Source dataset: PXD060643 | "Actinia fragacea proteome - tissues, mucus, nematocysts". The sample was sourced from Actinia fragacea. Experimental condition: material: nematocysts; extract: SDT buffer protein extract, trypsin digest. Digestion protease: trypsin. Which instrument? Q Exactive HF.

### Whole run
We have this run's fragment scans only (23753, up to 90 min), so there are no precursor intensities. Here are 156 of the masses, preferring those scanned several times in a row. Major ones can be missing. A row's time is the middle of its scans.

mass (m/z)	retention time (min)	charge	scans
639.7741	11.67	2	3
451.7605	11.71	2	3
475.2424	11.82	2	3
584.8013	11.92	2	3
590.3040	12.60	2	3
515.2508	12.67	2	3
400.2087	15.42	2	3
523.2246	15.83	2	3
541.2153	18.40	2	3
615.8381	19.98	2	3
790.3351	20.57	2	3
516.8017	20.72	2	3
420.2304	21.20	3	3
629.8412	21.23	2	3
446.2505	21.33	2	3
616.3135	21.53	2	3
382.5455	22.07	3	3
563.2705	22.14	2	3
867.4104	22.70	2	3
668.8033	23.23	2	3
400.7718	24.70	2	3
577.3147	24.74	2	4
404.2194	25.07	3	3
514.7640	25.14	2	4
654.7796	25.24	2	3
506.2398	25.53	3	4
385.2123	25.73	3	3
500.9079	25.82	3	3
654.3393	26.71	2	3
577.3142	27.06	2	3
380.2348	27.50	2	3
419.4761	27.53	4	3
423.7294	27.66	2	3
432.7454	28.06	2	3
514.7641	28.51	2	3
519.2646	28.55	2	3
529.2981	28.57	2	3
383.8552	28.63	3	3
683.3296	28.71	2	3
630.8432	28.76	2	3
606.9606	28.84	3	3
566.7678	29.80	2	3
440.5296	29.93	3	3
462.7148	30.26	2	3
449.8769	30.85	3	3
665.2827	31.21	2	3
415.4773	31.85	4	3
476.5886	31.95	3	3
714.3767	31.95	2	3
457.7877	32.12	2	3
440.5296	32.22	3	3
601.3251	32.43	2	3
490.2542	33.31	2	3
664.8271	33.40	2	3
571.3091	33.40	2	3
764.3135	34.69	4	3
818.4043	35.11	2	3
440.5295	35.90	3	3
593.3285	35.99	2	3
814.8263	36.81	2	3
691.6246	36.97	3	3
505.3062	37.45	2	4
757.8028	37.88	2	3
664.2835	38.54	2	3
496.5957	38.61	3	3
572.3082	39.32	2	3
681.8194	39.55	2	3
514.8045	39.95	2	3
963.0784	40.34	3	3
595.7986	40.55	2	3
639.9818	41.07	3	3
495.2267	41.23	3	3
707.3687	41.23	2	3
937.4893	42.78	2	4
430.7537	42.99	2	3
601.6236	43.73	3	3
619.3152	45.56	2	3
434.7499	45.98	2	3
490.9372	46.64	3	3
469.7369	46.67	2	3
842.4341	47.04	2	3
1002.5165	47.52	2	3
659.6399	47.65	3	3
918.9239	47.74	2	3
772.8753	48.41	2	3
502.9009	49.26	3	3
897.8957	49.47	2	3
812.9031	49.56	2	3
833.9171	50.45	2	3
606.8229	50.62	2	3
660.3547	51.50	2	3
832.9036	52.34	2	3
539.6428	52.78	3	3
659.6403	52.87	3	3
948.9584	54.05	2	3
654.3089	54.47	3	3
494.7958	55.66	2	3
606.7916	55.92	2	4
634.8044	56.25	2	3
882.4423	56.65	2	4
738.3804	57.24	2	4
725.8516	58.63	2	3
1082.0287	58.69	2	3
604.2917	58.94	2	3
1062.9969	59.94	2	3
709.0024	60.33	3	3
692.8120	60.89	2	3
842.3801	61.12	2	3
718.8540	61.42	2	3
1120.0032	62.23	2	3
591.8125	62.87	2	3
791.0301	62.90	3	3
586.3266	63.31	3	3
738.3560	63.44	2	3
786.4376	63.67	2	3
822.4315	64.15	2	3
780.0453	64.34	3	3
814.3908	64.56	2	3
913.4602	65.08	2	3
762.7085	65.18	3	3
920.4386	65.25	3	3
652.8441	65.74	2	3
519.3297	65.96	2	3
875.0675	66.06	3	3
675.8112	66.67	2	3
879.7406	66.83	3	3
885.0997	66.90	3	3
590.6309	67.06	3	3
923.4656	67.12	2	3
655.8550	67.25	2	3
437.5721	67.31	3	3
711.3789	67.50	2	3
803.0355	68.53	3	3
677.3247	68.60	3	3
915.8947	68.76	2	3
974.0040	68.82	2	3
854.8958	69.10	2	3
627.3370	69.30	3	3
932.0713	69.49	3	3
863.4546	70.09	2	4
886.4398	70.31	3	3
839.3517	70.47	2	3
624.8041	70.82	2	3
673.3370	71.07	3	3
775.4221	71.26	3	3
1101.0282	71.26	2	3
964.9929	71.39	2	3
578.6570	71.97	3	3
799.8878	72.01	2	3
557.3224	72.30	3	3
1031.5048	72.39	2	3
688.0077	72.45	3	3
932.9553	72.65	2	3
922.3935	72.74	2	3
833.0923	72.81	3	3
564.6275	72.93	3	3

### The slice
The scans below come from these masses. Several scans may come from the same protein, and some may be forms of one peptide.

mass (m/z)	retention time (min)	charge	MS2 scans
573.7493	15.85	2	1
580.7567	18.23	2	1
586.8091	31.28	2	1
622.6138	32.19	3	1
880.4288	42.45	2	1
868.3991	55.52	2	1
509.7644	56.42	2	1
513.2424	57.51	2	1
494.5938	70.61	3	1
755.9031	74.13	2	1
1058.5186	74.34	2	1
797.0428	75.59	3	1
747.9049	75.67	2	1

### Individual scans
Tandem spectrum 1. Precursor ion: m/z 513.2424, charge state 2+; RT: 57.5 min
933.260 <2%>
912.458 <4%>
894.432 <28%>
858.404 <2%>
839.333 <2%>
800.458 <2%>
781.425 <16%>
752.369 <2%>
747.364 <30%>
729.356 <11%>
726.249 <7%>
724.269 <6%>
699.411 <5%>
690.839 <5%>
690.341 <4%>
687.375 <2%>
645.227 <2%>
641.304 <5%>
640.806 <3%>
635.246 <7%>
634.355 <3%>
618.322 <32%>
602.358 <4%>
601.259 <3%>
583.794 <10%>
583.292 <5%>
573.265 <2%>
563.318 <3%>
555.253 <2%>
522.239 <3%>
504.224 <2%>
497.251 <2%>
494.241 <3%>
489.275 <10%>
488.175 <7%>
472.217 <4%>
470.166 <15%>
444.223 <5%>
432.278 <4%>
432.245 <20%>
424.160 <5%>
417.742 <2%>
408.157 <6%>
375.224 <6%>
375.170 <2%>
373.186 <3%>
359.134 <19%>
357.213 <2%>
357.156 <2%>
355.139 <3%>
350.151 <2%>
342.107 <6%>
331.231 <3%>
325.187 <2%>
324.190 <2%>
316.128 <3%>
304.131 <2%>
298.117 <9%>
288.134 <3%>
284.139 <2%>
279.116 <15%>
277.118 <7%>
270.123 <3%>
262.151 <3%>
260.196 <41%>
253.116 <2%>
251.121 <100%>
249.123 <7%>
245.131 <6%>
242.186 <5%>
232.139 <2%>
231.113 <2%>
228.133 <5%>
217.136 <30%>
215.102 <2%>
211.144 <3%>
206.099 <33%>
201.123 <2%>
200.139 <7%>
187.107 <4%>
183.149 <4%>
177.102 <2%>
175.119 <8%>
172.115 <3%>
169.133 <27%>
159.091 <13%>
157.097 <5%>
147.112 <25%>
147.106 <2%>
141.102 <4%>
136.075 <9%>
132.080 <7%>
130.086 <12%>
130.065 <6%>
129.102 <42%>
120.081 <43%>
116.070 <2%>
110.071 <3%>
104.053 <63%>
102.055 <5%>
Peptide call: MFEWGDIK, firm
Source protein: a variant or close relative of Arachidonate 5-lipoxygenase-like (LOC116304967, A0A6P8IUB4, Actinia tenebrosa)
Interpreted peaks: 147.112 [y1+]; 260.196 [y2+]; 375.224 [y3+]; 432.245 [y4+]; 618.322 [y5+]; 747.364 [y6+]; 894.432 [y7+]; 279.116 [b2+]; 408.157 [b3+]; 129.102 [y1-H2O+]; 130.086 [y1-NH3+]; 242.186 [y2-H2O+]; 357.213 [y3-H2O+]; 729.356 [y6-H2O+]; 251.121 [a2+]; 249.123 [int. FE-CO]; 277.118 [int. FE]; 288.134 [int. EW-CO]; 298.117 [int. EW-H2O]; 316.128 [int. EW]; 359.134 [int. WGD]; 472.217 [int. WGDI]; 488.175 [int. EWGD]; 102.055 [immonium E]; 104.053 [immonium M]; 120.081 [immonium F]; 159.091 [immonium W]
Looks chimeric with: IMFAMTAIK, 2+, precursor 513.28. Ions: 245.131 [b2+]; 331.231 [y3+]; 432.278 [y4+]; 563.318 [y5+]; 634.355 [y6+]; 781.425 [y7+]

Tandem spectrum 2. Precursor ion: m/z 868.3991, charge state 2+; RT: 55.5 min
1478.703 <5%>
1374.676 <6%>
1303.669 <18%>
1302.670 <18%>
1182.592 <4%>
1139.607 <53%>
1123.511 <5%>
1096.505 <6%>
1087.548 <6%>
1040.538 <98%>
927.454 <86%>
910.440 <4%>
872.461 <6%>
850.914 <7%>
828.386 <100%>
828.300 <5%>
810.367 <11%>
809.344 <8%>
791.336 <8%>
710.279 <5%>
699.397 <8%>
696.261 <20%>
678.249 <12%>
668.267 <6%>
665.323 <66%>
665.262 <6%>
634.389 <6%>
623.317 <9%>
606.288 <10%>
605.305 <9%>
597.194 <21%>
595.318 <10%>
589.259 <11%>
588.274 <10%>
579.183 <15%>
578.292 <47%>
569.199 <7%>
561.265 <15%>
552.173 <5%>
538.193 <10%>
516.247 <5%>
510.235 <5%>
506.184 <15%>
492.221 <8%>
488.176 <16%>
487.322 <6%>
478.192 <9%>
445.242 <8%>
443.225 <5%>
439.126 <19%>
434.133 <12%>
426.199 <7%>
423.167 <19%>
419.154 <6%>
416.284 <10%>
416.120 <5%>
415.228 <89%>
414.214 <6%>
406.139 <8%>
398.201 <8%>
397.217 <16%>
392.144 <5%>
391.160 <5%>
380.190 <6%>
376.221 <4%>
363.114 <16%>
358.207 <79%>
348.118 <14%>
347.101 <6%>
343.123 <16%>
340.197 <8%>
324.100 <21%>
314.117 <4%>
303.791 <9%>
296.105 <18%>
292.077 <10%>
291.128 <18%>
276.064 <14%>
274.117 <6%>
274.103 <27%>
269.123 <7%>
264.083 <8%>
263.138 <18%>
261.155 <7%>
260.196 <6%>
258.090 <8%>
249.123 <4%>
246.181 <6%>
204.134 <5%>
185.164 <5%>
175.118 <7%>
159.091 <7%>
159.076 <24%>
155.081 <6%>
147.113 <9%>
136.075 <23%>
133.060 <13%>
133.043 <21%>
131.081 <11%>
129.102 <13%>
Peptide call: unidentified

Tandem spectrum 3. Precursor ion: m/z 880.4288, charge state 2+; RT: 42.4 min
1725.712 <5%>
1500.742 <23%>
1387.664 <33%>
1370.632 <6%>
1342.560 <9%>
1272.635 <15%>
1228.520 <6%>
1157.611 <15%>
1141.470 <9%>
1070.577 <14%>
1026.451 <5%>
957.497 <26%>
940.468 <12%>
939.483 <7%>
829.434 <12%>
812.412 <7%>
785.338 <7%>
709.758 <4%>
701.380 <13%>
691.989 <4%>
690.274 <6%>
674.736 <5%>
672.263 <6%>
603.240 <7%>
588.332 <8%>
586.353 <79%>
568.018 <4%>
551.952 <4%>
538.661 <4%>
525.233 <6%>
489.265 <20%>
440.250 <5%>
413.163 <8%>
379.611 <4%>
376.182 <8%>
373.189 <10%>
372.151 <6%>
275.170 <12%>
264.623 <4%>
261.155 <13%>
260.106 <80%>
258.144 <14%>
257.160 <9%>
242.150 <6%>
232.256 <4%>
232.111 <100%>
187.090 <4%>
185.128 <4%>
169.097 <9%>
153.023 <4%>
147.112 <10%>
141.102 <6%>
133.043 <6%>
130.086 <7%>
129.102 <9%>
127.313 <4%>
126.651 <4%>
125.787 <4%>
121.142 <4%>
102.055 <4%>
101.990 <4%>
Peptide call: C(cam)VIDDSIQQDPTIQK, firm
Source protein: Eukaryotic translation initiation factor 3 subunit K (LOC116288081, A0A6P8HDM7, Actinia tenebrosa)
Interpreted peaks: 147.112 [y1+]; 275.170 [y2+]; 586.353 [y5+]; 701.380 [y6+]; 829.434 [y7+]; 957.497 [y8+]; 1070.577 [y9+]; 1157.611 [y10+]; 1272.635 [y11+]; 1387.664 [y12+]; 1500.742 [y13+]; 260.106 [b2+]; 373.189 [b3+]; 603.240 [b5+]; 690.274 [b6+]; 129.102 [y1-H2O+]; 130.086 [y1-NH3+]; 257.160 [y2-H2O+]; 258.144 [y2-NH3+]; 812.412 [y7-NH3+]; 939.483 [y8-H2O+]; 940.468 [y8-NH3+]; 1370.632 [y12-NH3+]; 672.263 [b6-H2O+]; 785.338 [b7-H2O+]; 133.043 [a1+]; 232.111 [a2+]; 242.150 [int. IQ]; 372.151 [int. QQD]; 440.250 [int. PTIQ]

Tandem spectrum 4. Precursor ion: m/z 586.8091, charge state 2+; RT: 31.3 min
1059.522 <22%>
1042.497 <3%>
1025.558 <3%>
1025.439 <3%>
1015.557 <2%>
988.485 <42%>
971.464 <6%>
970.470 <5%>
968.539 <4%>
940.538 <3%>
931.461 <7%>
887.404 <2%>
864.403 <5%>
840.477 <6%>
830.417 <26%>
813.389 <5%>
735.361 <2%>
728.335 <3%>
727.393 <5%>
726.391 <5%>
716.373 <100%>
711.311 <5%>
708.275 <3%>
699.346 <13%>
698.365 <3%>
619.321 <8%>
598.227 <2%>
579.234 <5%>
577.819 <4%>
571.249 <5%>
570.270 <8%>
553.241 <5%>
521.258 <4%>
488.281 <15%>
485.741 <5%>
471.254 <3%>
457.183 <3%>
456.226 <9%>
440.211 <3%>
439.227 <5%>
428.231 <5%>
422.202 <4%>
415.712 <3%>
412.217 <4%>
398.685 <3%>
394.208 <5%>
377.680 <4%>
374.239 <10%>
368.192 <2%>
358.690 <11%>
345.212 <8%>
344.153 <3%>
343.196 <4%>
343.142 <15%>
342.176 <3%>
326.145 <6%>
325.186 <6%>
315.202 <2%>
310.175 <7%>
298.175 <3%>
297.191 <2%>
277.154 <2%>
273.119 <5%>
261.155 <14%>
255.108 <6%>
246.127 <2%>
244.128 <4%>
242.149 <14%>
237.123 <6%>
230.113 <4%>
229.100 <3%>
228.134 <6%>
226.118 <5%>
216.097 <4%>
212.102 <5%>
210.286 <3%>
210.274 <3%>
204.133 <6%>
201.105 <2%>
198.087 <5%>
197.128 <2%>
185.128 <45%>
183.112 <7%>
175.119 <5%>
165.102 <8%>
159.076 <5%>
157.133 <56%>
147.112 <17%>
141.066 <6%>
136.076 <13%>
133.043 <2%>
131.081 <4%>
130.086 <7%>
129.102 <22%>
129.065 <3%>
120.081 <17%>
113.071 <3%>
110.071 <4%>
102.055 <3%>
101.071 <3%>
Peptide call: LAGTNPMNLNK, firm
Source protein: Arachidonate 5-lipoxygenase-like (LOC116304967, A0A6P8IUB4, Actinia tenebrosa)
Interpreted peaks: 147.112 [y1+]; 261.155 [y2+]; 374.239 [y3+]; 488.281 [y4+]; 619.321 [y5+]; 716.373 [y6+]; 358.690 [y6++]; 830.417 [y7+]; 415.712 [y7++]; 931.461 [y8+]; 988.485 [y9+]; 1059.522 [y10+]; 185.128 [b2+]; 242.149 [b3+]; 343.196 [b4+]; 129.102 [y1-H2O+]; 130.086 [y1-NH3+]; 244.128 [y2-NH3+]; 471.254 [y4-NH3+]; 699.346 [y6-NH3+]; 813.389 [y7-NH3+]; 970.470 [y9-H2O+]; 971.464 [y9-NH3+]; 485.741 [y9-H2O++]; 1042.497 [y10-NH3+]; 521.258 [y10-H2O++]; 325.186 [b4-H2O+]; 439.227 [b5-H2O+]; 440.211 [b5-NH3+]; 157.133 [a2+]; 315.202 [a4+]; 101.071 [int. AG-CO]; 129.065 [int. AG]; 131.081 [int. GT-CO]; 141.066 [int. GT-H2O]; 159.076 [int. GT]; 198.087 [int. TN-H2O]; 201.105 [int. PM-CO]; 212.102 [int. NP]; 216.097 [int. TN]; 228.134 [int. NL]; 229.100 [int. PM]; 230.113 [int. AGT]; 255.108 [int. GTN-H2O]; 273.119 [int. GTN]; 342.176 [int. NLN]; 343.142 [int. NPM]; 344.153 [int. AGTN]; 456.226 [int. PMNL]; 457.183 [int. NPMN]; 570.270 [int. PMNLN]

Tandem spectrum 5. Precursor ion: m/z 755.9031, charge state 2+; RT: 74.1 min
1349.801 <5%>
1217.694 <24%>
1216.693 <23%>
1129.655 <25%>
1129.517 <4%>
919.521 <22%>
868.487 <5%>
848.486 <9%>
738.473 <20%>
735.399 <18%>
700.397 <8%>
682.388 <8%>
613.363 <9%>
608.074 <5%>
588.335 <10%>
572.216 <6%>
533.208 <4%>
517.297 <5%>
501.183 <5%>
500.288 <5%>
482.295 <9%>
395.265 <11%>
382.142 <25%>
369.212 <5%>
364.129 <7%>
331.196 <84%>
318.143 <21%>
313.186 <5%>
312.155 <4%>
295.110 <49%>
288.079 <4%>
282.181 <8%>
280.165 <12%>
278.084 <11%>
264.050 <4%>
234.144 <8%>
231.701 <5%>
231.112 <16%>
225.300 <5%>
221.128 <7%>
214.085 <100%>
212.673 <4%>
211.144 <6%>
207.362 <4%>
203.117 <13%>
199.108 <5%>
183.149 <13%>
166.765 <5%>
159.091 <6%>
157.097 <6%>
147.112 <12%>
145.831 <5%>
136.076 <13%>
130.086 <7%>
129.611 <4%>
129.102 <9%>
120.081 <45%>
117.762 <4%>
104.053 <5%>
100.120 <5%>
Peptide call: FM(ox)SPIALFASVPSK, firm
Source protein: Arachidonate 5-lipoxygenase-like (LOC116304967, A0A6P8IUB4, Actinia tenebrosa)
Interpreted peaks: 147.112 [y1+]; 234.144 [y2+]; 331.196 [y3+]; 517.297 [y5+]; 588.335 [y6+]; 735.399 [y7+]; 848.486 [y8+]; 919.521 [y9+]; 1129.655 [y11+]; 1216.693 [y12+]; 295.110 [b2+]; 382.142 [b3+]; 129.102 [y1-H2O+]; 130.086 [y1-NH3+]; 313.186 [y3-H2O+]; 231.112 [b2-CH4SO+]; 318.143 [b3-CH4SO+]; 364.129 [b3-H2O+]; 183.149 [int. PI-CO]; 211.144 [int. PI]; 282.181 [int. PIA]; 369.212 [int. SPIA]; 395.265 [int. PIAL]; 104.053 [immonium M]; 120.081 [immonium F]; 1217.694 [y12+ isotope]

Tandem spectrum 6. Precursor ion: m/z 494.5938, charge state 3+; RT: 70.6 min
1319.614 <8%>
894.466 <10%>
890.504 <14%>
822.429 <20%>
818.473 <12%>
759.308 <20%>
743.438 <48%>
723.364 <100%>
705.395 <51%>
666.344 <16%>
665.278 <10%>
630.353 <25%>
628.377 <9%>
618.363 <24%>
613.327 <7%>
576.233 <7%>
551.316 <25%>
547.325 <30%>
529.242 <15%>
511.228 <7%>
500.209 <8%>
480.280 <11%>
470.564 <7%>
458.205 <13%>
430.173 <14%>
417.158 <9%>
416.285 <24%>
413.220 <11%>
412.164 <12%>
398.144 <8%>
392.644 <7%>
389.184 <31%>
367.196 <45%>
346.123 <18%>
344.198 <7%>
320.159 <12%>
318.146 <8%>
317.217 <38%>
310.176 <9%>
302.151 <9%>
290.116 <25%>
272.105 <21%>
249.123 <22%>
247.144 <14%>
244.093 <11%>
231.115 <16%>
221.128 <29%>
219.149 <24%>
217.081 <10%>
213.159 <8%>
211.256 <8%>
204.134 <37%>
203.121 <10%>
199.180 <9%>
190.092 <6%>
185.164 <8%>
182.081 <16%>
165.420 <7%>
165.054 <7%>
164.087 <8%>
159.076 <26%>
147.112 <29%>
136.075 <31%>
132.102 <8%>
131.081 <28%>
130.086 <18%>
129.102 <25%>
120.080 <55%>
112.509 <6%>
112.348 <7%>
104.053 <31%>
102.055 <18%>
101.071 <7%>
Peptide call: ASMVLSAVGDALGYK, firm
Source protein: ADP-ribosylhydrolase ARH1 (LOC116298878, A0A6P8I7S4, Actinia tenebrosa)
Interpreted peaks: 147.112 [y1+]; 310.176 [y2+]; 367.196 [y3+]; 480.280 [y4+]; 551.316 [y5+]; 666.344 [y6+]; 723.364 [y7+]; 822.429 [y8+]; 159.076 [b2+]; 290.116 [b3+]; 389.184 [b4+]; 129.102 [y1-H2O+]; 130.086 [y1-NH3+]; 272.105 [b3-H2O+]; 131.081 [a2+]; 244.093 [int. GDA]; 318.146 [int. SMV]; 344.198 [int. MVL]; 104.053 [immonium M]; 136.075 [immonium Y]

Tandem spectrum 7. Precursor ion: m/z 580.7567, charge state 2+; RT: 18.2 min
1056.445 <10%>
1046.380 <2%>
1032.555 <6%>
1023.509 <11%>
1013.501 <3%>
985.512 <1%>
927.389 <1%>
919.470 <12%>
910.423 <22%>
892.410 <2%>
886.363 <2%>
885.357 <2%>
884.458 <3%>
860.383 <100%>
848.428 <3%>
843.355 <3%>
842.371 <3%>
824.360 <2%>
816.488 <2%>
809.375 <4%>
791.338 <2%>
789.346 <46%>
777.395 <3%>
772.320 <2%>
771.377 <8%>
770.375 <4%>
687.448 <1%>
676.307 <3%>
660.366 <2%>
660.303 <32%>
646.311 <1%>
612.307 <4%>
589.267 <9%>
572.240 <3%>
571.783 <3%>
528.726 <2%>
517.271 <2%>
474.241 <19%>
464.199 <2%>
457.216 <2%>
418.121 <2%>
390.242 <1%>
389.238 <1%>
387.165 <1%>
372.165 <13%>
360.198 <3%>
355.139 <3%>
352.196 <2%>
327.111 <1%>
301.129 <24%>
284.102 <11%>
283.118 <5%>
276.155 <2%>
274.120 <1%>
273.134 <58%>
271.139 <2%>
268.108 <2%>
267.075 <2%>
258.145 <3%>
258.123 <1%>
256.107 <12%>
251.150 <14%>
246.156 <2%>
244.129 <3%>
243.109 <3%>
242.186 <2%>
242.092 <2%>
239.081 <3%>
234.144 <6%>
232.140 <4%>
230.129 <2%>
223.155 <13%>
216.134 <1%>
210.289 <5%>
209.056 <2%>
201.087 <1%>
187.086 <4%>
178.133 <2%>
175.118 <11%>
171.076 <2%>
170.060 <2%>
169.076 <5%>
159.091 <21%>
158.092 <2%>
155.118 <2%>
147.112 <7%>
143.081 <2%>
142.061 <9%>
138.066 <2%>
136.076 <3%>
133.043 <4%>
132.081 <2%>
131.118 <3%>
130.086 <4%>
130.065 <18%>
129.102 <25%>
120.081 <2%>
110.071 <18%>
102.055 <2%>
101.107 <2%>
Peptide call: NWAEGD(me)NQGR, tentative; alternatively NWAE(me)GDNQGR, speculative
Source protein: Uncharacterized protein LOC116307677 (LOC116307677, A0A6P8J7L6, Actinia tenebrosa), if the peptide is right
Interpreted peaks (best match): 175.118 [y1+]; 232.140 [y2+]; 360.198 [y3+]; 474.241 [y4+]; 660.303 [y6+]; 789.346 [y7+]; 860.383 [y8+]; 301.129 [b2+]; 372.165 [b3+]; 158.092 [y1-NH3+]; 457.216 [y4-NH3+]; 772.320 [y7-NH3+]; 842.371 [y8-H2O+]; 843.355 [y8-NH3+]; 283.118 [b2-H2O+]; 284.102 [b2-NH3+]; 355.139 [b3-NH3+]; 273.134 [a2+]; 572.240 [precursor-NH3++]; 201.087 [int. AE]; 230.129 [int. WA-CO]; 243.109 [int. NQ]; 258.123 [int. WA]; 387.165 [int. WAE]; 102.055 [immonium E]; 159.091 [immonium W]

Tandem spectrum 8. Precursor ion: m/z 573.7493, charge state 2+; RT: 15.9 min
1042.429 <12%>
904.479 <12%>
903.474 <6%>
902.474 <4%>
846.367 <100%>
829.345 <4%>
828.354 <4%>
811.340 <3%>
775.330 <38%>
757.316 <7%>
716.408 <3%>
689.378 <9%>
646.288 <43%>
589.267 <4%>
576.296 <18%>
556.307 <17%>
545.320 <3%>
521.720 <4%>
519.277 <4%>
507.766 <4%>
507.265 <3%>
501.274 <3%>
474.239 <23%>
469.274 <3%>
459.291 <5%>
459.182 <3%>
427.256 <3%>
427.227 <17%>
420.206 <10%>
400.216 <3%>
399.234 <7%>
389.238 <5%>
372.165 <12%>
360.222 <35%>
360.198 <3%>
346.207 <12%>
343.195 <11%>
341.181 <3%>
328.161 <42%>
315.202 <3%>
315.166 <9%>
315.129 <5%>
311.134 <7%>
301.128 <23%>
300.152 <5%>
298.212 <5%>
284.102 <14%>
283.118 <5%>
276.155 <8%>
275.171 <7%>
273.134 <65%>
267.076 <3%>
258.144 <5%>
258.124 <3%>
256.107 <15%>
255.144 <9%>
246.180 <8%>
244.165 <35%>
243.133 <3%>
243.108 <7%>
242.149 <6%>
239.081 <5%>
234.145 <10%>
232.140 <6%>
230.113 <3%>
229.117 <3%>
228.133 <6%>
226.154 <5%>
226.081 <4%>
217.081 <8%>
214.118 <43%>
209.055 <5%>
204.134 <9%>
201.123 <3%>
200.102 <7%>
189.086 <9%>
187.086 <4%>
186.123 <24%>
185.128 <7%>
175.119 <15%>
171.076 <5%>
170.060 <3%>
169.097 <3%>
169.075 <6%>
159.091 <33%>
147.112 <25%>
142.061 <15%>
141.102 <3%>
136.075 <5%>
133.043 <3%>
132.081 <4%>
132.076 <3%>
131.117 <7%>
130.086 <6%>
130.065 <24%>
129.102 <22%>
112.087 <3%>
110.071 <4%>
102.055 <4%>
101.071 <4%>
Peptide call: NWAEGDNQGR, firm
Source protein: Uncharacterized protein LOC116307677 (LOC116307677, A0A6P8J7L6, Actinia tenebrosa)
Interpreted peaks: 175.119 [y1+]; 232.140 [y2+]; 360.198 [y3+]; 474.239 [y4+]; 589.267 [y5+]; 646.288 [y6+]; 775.330 [y7+]; 846.367 [y8+]; 301.128 [b2+]; 372.165 [b3+]; 757.316 [y7-H2O+]; 828.354 [y8-H2O+]; 829.345 [y8-NH3+]; 283.118 [b2-H2O+]; 284.102 [b2-NH3+]; 273.134 [a2+]; 101.071 [immonium Q]; 102.055 [immonium E]; 112.087 [immonium R-NH3]; 159.091 [immonium W]

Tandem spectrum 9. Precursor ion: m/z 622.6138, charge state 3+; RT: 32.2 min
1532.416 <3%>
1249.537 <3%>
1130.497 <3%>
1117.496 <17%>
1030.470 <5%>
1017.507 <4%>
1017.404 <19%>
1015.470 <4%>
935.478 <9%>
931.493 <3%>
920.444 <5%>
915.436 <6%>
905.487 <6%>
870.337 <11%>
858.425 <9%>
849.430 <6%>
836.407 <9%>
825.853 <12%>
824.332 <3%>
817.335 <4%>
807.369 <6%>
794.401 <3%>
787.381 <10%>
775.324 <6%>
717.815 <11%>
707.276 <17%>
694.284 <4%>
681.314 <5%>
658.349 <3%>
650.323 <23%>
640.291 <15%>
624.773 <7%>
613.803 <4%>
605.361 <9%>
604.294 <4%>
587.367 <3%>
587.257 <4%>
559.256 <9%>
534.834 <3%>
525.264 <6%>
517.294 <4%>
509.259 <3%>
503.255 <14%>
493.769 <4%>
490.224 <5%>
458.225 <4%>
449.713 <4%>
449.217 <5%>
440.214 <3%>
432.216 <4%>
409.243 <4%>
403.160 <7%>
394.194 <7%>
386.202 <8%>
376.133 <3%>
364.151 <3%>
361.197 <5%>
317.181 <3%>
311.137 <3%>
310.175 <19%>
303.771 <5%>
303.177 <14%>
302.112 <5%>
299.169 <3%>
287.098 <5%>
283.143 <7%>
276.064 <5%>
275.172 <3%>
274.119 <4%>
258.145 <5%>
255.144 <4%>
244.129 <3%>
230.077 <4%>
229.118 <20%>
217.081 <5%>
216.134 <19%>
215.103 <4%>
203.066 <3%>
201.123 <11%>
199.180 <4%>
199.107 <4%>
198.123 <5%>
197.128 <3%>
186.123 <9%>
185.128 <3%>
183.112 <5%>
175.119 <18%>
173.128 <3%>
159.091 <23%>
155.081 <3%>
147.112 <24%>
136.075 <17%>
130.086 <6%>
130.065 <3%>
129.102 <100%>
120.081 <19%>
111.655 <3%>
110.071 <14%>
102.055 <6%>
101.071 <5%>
Peptide call: SKTDWMSDQHFAEQR, firm
Source protein: Arachidonate 5-lipoxygenase-like (LOC116304967, A0A6P8IUB4, Actinia tenebrosa)
Interpreted peaks: 175.119 [y1+]; 303.177 [y2+]; 503.255 [y4+]; 650.323 [y5+]; 787.381 [y6+]; 394.194 [y6++]; 915.436 [y7+]; 458.225 [y7++]; 1030.470 [y8+]; 1117.496 [y9+]; 559.256 [y9++]; 624.773 [y10++]; 775.324 [y12++]; 825.853 [y13++]; 216.134 [b2+]; 317.181 [b3+]; 717.815 [b12++]; 449.217 [y7-H2O++]; 449.713 [y7-NH3++]; 817.335 [y13-NH3++]; 198.123 [b2-H2O+]; 199.107 [b2-NH3+]; 299.169 [b3-H2O+]; 403.160 [int. TDW]; 101.071 [immonium Q]; 102.055 [immonium E]; 110.071 [immonium H]; 120.081 [immonium F]; 159.091 [immonium W]

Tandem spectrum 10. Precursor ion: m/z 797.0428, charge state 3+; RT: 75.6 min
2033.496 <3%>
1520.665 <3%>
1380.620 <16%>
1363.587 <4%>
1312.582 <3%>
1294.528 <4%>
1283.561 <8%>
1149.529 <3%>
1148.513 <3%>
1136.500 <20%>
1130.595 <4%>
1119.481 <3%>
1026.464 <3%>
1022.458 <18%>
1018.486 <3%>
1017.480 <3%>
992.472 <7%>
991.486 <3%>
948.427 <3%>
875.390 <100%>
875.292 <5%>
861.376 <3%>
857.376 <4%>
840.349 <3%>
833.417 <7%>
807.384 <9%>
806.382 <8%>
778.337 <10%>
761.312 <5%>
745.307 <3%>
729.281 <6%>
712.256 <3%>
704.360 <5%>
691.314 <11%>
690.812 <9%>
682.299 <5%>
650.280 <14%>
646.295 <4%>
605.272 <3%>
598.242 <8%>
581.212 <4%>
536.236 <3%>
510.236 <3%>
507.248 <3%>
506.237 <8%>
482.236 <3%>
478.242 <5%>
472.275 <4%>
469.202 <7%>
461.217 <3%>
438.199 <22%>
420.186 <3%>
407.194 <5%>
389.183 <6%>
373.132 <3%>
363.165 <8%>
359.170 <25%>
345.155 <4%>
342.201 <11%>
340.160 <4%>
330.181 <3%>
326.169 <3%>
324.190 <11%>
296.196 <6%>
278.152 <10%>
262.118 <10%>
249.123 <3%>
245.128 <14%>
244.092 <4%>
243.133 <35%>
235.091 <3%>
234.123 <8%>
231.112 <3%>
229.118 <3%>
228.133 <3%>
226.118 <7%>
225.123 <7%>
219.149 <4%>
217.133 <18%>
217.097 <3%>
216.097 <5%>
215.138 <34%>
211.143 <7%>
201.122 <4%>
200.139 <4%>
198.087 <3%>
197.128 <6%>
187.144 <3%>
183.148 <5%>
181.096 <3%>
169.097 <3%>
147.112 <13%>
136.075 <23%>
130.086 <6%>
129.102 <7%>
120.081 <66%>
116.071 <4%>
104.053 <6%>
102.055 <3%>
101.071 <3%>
Peptide call: ELVFTNFGTPFNFPQNEEMK, firm
Source protein: Uncharacterized protein LOC116307677 (LOC116307677, A0A6P8J7L6, Actinia tenebrosa)
Interpreted peaks: 147.112 [y1+]; 278.152 [y2+]; 407.194 [y3+]; 536.236 [y4+]; 650.280 [y5+]; 778.337 [y6+]; 875.390 [y7+]; 438.199 [y7++]; 1022.458 [y8+]; 1136.500 [y9+]; 1283.561 [y10+]; 1380.620 [y11+]; 690.812 [y11++]; 243.133 [b2+]; 342.201 [b3+]; 704.360 [b6+]; 129.102 [y1-H2O+]; 130.086 [y1-NH3+]; 389.183 [y3-H2O+]; 761.312 [y6-NH3+]; 857.376 [y7-H2O+]; 1119.481 [y9-NH3+]; 1363.587 [y11-NH3+]; 682.299 [y11-NH3++]; 1520.665 [y13-H2O+]; 225.123 [b2-H2O+]; 324.190 [b3-H2O+]; 833.417 [b7-H2O+]; 991.486 [b9-H2O+]; 992.472 [b9-NH3+]; 102.055 [a1+]; 215.138 [a2+]; 198.087 [int. TN-H2O]; 216.097 [int. TN]; 217.133 [int. PF-CO]; 226.118 [int. PQ]; 231.112 [int. FT-H2O]; 234.123 [int. NF-CO]; 244.092 [int. NE]; 245.128 [int. PF]; 249.123 [int. FT]; 262.118 [int. NF]; 340.160 [int. PQN]; 345.155 [int. FTN-H2O]; 359.170 [int. PFN]; 363.165 [int. FTN]; 373.132 [int. NEE]; 420.186 [int. TNFG]; 469.202 [int. PQNE]; 506.237 [int. PFNF]; 510.236 [int. FTNF]; 598.242 [int. PQNEE]; 729.281 [int. PQNEEM]; 101.071 [immonium Q]; 104.053 [immonium M]; 120.081 [immonium F]; 691.314 [y11++ isotope]

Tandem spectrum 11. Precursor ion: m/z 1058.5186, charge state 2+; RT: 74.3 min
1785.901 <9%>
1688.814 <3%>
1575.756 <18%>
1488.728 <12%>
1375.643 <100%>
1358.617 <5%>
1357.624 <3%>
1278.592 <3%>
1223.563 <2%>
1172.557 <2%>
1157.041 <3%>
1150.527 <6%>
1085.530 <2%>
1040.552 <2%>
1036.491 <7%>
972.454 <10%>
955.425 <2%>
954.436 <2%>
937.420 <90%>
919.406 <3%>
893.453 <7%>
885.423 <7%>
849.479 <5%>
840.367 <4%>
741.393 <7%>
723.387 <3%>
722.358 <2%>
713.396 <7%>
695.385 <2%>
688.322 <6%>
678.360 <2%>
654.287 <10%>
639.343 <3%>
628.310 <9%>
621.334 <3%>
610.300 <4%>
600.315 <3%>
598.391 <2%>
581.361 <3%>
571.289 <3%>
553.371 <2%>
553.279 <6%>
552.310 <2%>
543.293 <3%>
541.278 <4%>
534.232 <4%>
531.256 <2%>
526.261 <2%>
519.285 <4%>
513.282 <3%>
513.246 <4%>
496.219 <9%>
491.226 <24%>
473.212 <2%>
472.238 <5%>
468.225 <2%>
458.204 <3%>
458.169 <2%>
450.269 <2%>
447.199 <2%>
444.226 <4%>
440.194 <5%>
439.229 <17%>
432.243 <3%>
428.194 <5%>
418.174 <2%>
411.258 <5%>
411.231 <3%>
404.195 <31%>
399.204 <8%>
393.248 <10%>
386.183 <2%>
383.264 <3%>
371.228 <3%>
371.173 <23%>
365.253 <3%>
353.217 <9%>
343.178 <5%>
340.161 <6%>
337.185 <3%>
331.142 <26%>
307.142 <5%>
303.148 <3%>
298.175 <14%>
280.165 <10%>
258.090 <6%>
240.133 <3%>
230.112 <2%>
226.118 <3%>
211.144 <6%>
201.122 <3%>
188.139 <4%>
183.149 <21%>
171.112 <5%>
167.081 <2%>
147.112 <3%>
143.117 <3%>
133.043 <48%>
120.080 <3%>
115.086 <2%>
Peptide call: GLC(cam)PISLPQNVPWYSPC(cam)K, firm
Source protein: Arachidonate 5-lipoxygenase-like (LOC116304967, A0A6P8IUB4, Actinia tenebrosa)
Interpreted peaks: 147.112 [y1+]; 307.142 [y2+]; 404.195 [y3+]; 491.226 [y4+]; 654.287 [y5+]; 840.367 [y6+]; 937.420 [y7+]; 1036.491 [y8+]; 1150.527 [y9+]; 1278.592 [y10+]; 1375.643 [y11+]; 688.322 [y11++]; 1488.728 [y12+]; 1575.756 [y13+]; 1785.901 [y15+]; 893.453 [y15++]; 171.112 [b2+]; 331.142 [b3+]; 428.194 [b4+]; 541.278 [b5+]; 628.310 [b6+]; 741.393 [b7+]; 386.183 [y3-H2O+]; 473.212 [y4-H2O+]; 919.406 [y7-H2O+]; 1357.624 [y11-H2O+]; 1358.617 [y11-NH3+]; 610.300 [b6-H2O+]; 723.387 [b7-H2O+]; 143.117 [a2+]; 303.148 [a3+]; 513.282 [a5+]; 600.315 [a6+]; 713.396 [a7+]; 183.149 [int. PI-CO]; 201.122 [int. IS]; 211.144 [int. PI]; 226.118 [int. PQ]; 258.090 [int. C(cam)P]; 280.165 [int. PIS-H2O]; 298.175 [int. PIS]; 340.161 [int. PQN]; 371.173 [int. LC(cam)P]; 411.258 [int. PISL]; 439.229 [int. PQNV]; 447.199 [int. PWY]; 458.204 [int. C(cam)PIS]; 534.232 [int. PWYS]; 722.358 [int. PQNVPW]; 133.043 [immonium C(cam)]

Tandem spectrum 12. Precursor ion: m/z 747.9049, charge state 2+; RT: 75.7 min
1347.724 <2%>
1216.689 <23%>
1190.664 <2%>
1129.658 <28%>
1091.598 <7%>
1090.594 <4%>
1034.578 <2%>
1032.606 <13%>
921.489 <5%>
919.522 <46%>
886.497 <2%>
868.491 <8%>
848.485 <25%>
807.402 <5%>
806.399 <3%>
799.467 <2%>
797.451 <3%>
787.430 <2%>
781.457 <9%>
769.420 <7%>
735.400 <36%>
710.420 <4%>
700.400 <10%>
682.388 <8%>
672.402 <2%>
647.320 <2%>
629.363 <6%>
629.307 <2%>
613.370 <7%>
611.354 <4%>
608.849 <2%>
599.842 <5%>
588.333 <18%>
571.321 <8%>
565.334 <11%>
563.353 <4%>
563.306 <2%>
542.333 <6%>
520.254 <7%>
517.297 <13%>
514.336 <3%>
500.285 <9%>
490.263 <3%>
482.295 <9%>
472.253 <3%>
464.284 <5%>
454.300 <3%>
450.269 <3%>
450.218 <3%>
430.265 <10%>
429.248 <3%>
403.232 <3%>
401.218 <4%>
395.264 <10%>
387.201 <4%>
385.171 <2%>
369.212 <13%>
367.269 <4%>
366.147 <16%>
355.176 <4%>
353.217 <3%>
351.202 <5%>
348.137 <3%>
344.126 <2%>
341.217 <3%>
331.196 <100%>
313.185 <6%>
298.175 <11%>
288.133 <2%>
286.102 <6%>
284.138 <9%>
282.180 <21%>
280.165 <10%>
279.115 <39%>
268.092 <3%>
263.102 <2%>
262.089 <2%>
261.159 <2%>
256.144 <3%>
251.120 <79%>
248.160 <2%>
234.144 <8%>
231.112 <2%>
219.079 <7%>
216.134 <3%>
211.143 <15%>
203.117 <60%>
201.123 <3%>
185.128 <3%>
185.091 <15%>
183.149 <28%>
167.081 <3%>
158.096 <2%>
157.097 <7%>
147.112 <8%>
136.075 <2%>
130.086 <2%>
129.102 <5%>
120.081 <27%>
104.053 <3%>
Compared with scan 5, this peptide measures about 16.00 Da lighter. Shared peaks include that scan's y3+, y5+, y6+, y7+, y8+, y9+, y11+ and y12+. Moved by the same mass: scan 5's b2+ to 279.115, b3+ to 366.147.
Peptide call: FMSPIALFASVPSK, firm
Source protein: Arachidonate 5-lipoxygenase-like (LOC116304967, A0A6P8IUB4, Actinia tenebrosa)
Interpreted peaks: 147.112 [y1+]; 234.144 [y2+]; 331.196 [y3+]; 430.265 [y4+]; 517.297 [y5+]; 588.333 [y6+]; 735.400 [y7+]; 848.485 [y8+]; 919.522 [y9+]; 1032.606 [y10+]; 1129.658 [y11+]; 565.334 [y11++]; 1216.689 [y12+]; 608.849 [y12++]; 1347.724 [y13+]; 279.115 [b2+]; 366.147 [b3+]; 647.320 [b6+]; 129.102 [y1-H2O+]; 130.086 [y1-NH3+]; 216.134 [y2-H2O+]; 313.185 [y3-H2O+]; 599.842 [y12-H2O++]; 348.137 [b3-H2O+]; 629.307 [b6-H2O+]; 251.120 [a2+]; 157.097 [int. SP-CO]; 167.081 [int. SP-H2O]; 183.149 [int. PI-CO]; 185.091 [int. SP]; 185.128 [int. IA]; 211.143 [int. PI]; 219.079 [int. MS]; 261.159 [int. LF]; 280.165 [int. SPI-H2O]; 282.180 [int. PIA]; 298.175 [int. SPI]; 369.212 [int. SPIA]; 395.264 [int. PIAL]; 403.232 [int. ALFA]; 542.333 [int. PIALF]; 613.370 [int. PIALFA]; 104.053 [immonium M]; 120.081 [immonium F]

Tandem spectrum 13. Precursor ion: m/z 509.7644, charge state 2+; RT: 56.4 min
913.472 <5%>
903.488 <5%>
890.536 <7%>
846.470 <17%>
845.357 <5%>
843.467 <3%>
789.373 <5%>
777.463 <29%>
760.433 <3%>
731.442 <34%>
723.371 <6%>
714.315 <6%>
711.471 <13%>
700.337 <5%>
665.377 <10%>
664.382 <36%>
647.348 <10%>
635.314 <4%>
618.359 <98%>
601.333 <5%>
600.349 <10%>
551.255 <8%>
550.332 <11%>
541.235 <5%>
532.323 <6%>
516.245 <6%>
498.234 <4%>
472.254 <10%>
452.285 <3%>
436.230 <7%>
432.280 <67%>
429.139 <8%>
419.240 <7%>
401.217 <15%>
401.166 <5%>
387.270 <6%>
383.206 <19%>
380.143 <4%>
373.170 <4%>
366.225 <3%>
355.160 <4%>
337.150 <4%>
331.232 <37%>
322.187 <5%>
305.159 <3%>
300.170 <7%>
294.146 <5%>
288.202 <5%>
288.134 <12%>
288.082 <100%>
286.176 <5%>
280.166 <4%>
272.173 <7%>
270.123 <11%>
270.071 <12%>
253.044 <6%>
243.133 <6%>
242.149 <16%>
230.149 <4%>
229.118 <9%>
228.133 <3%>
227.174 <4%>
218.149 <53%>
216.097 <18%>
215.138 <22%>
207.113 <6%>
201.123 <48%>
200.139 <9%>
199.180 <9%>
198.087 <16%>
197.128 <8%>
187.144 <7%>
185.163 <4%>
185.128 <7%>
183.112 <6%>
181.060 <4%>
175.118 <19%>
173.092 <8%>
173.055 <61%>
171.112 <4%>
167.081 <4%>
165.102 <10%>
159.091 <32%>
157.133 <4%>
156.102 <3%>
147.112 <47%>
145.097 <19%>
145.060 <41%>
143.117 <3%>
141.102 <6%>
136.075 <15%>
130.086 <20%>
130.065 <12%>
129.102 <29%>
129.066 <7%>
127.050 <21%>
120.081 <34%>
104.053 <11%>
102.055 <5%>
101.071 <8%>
Peptide call: DGDLWTLAK, firm
Source protein: Arachidonate 5-lipoxygenase-like (LOC116304967, A0A6P8IUB4, Actinia tenebrosa)
Interpreted peaks: 147.112 [y1+]; 218.149 [y2+]; 331.232 [y3+]; 432.280 [y4+]; 618.359 [y5+]; 731.442 [y6+]; 366.225 [y6++]; 846.470 [y7+]; 903.488 [y8+]; 173.055 [b2+]; 288.082 [b3+]; 401.166 [b4+]; 129.102 [y1-H2O+]; 130.086 [y1-NH3+]; 200.139 [y2-H2O+]; 201.123 [y2-NH3+]; 600.349 [y5-H2O+]; 601.333 [y5-NH3+]; 270.071 [b3-H2O+]; 145.060 [a2+]; 373.170 [a4+]; 157.133 [int. LA-CO]; 185.128 [int. LA]; 187.144 [int. TL-CO]; 197.128 [int. TL-H2O]; 215.138 [int. TL]; 229.118 [int. DL]; 270.123 [int. WT-H2O]; 272.173 [int. LW-CO]; 286.176 [int. TLA]; 288.134 [int. WT]; 300.170 [int. LW]; 383.206 [int. LWT-H2O]; 401.217 [int. LWT]; 472.254 [int. WTLA]; 516.245 [int. DLWT]; 159.091 [immonium W]

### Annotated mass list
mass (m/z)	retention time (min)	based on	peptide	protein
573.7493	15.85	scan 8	NWAEGDNQGR	Uncharacterized protein LOC116307677 (A0A6P8J7L6)
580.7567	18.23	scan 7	NWAEGD(me)NQGR (only a guess)	Uncharacterized protein LOC116307677 (A0A6P8J7L6), if the peptide is right
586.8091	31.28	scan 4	LAGTNPMNLNK	Arachidonate 5-lipoxygenase-like (A0A6P8IUB4)
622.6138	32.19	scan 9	SKTDWMSDQHFAEQR	Arachidonate 5-lipoxygenase-like (A0A6P8IUB4)
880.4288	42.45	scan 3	C(cam)VIDDSIQQDPTIQK	Eukaryotic translation initiation factor 3 subunit K (A0A6P8HDM7)
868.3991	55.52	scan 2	unknown	-
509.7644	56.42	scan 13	DGDLWTLAK	Arachidonate 5-lipoxygenase-like (A0A6P8IUB4)
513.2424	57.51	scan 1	MFEWGDIK	a variant or close relative of Arachidonate 5-lipoxygenase-like (A0A6P8IUB4)
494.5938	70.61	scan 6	ASMVLSAVGDALGYK	ADP-ribosylhydrolase ARH1 (A0A6P8I7S4)
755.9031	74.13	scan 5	FM(ox)SPIALFASVPSK	Arachidonate 5-lipoxygenase-like (A0A6P8IUB4)
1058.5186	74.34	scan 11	GLC(cam)PISLPQNVPWYSPC(cam)K	Arachidonate 5-lipoxygenase-like (A0A6P8IUB4)
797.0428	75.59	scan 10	ELVFTNFGTPFNFPQNEEMK	Uncharacterized protein LOC116307677 (A0A6P8J7L6)
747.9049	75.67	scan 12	FMSPIALFASVPSK	Arachidonate 5-lipoxygenase-like (A0A6P8IUB4)

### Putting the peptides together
- Scans 1, 4, 5, 9, 11, 12 and 13: 6 peptides of Arachidonate 5-lipoxygenase-like (LOC116304967, A0A6P8IUB4, Actinia tenebrosa) or of its close relatives.
- Scans 8 and 10: 2 peptides of Uncharacterized protein LOC116307677 (LOC116307677, A0A6P8J7L6, Actinia tenebrosa). These scans cover residues 151-170 and 179-188 of its 199 residues. Scan 7 may belong here too.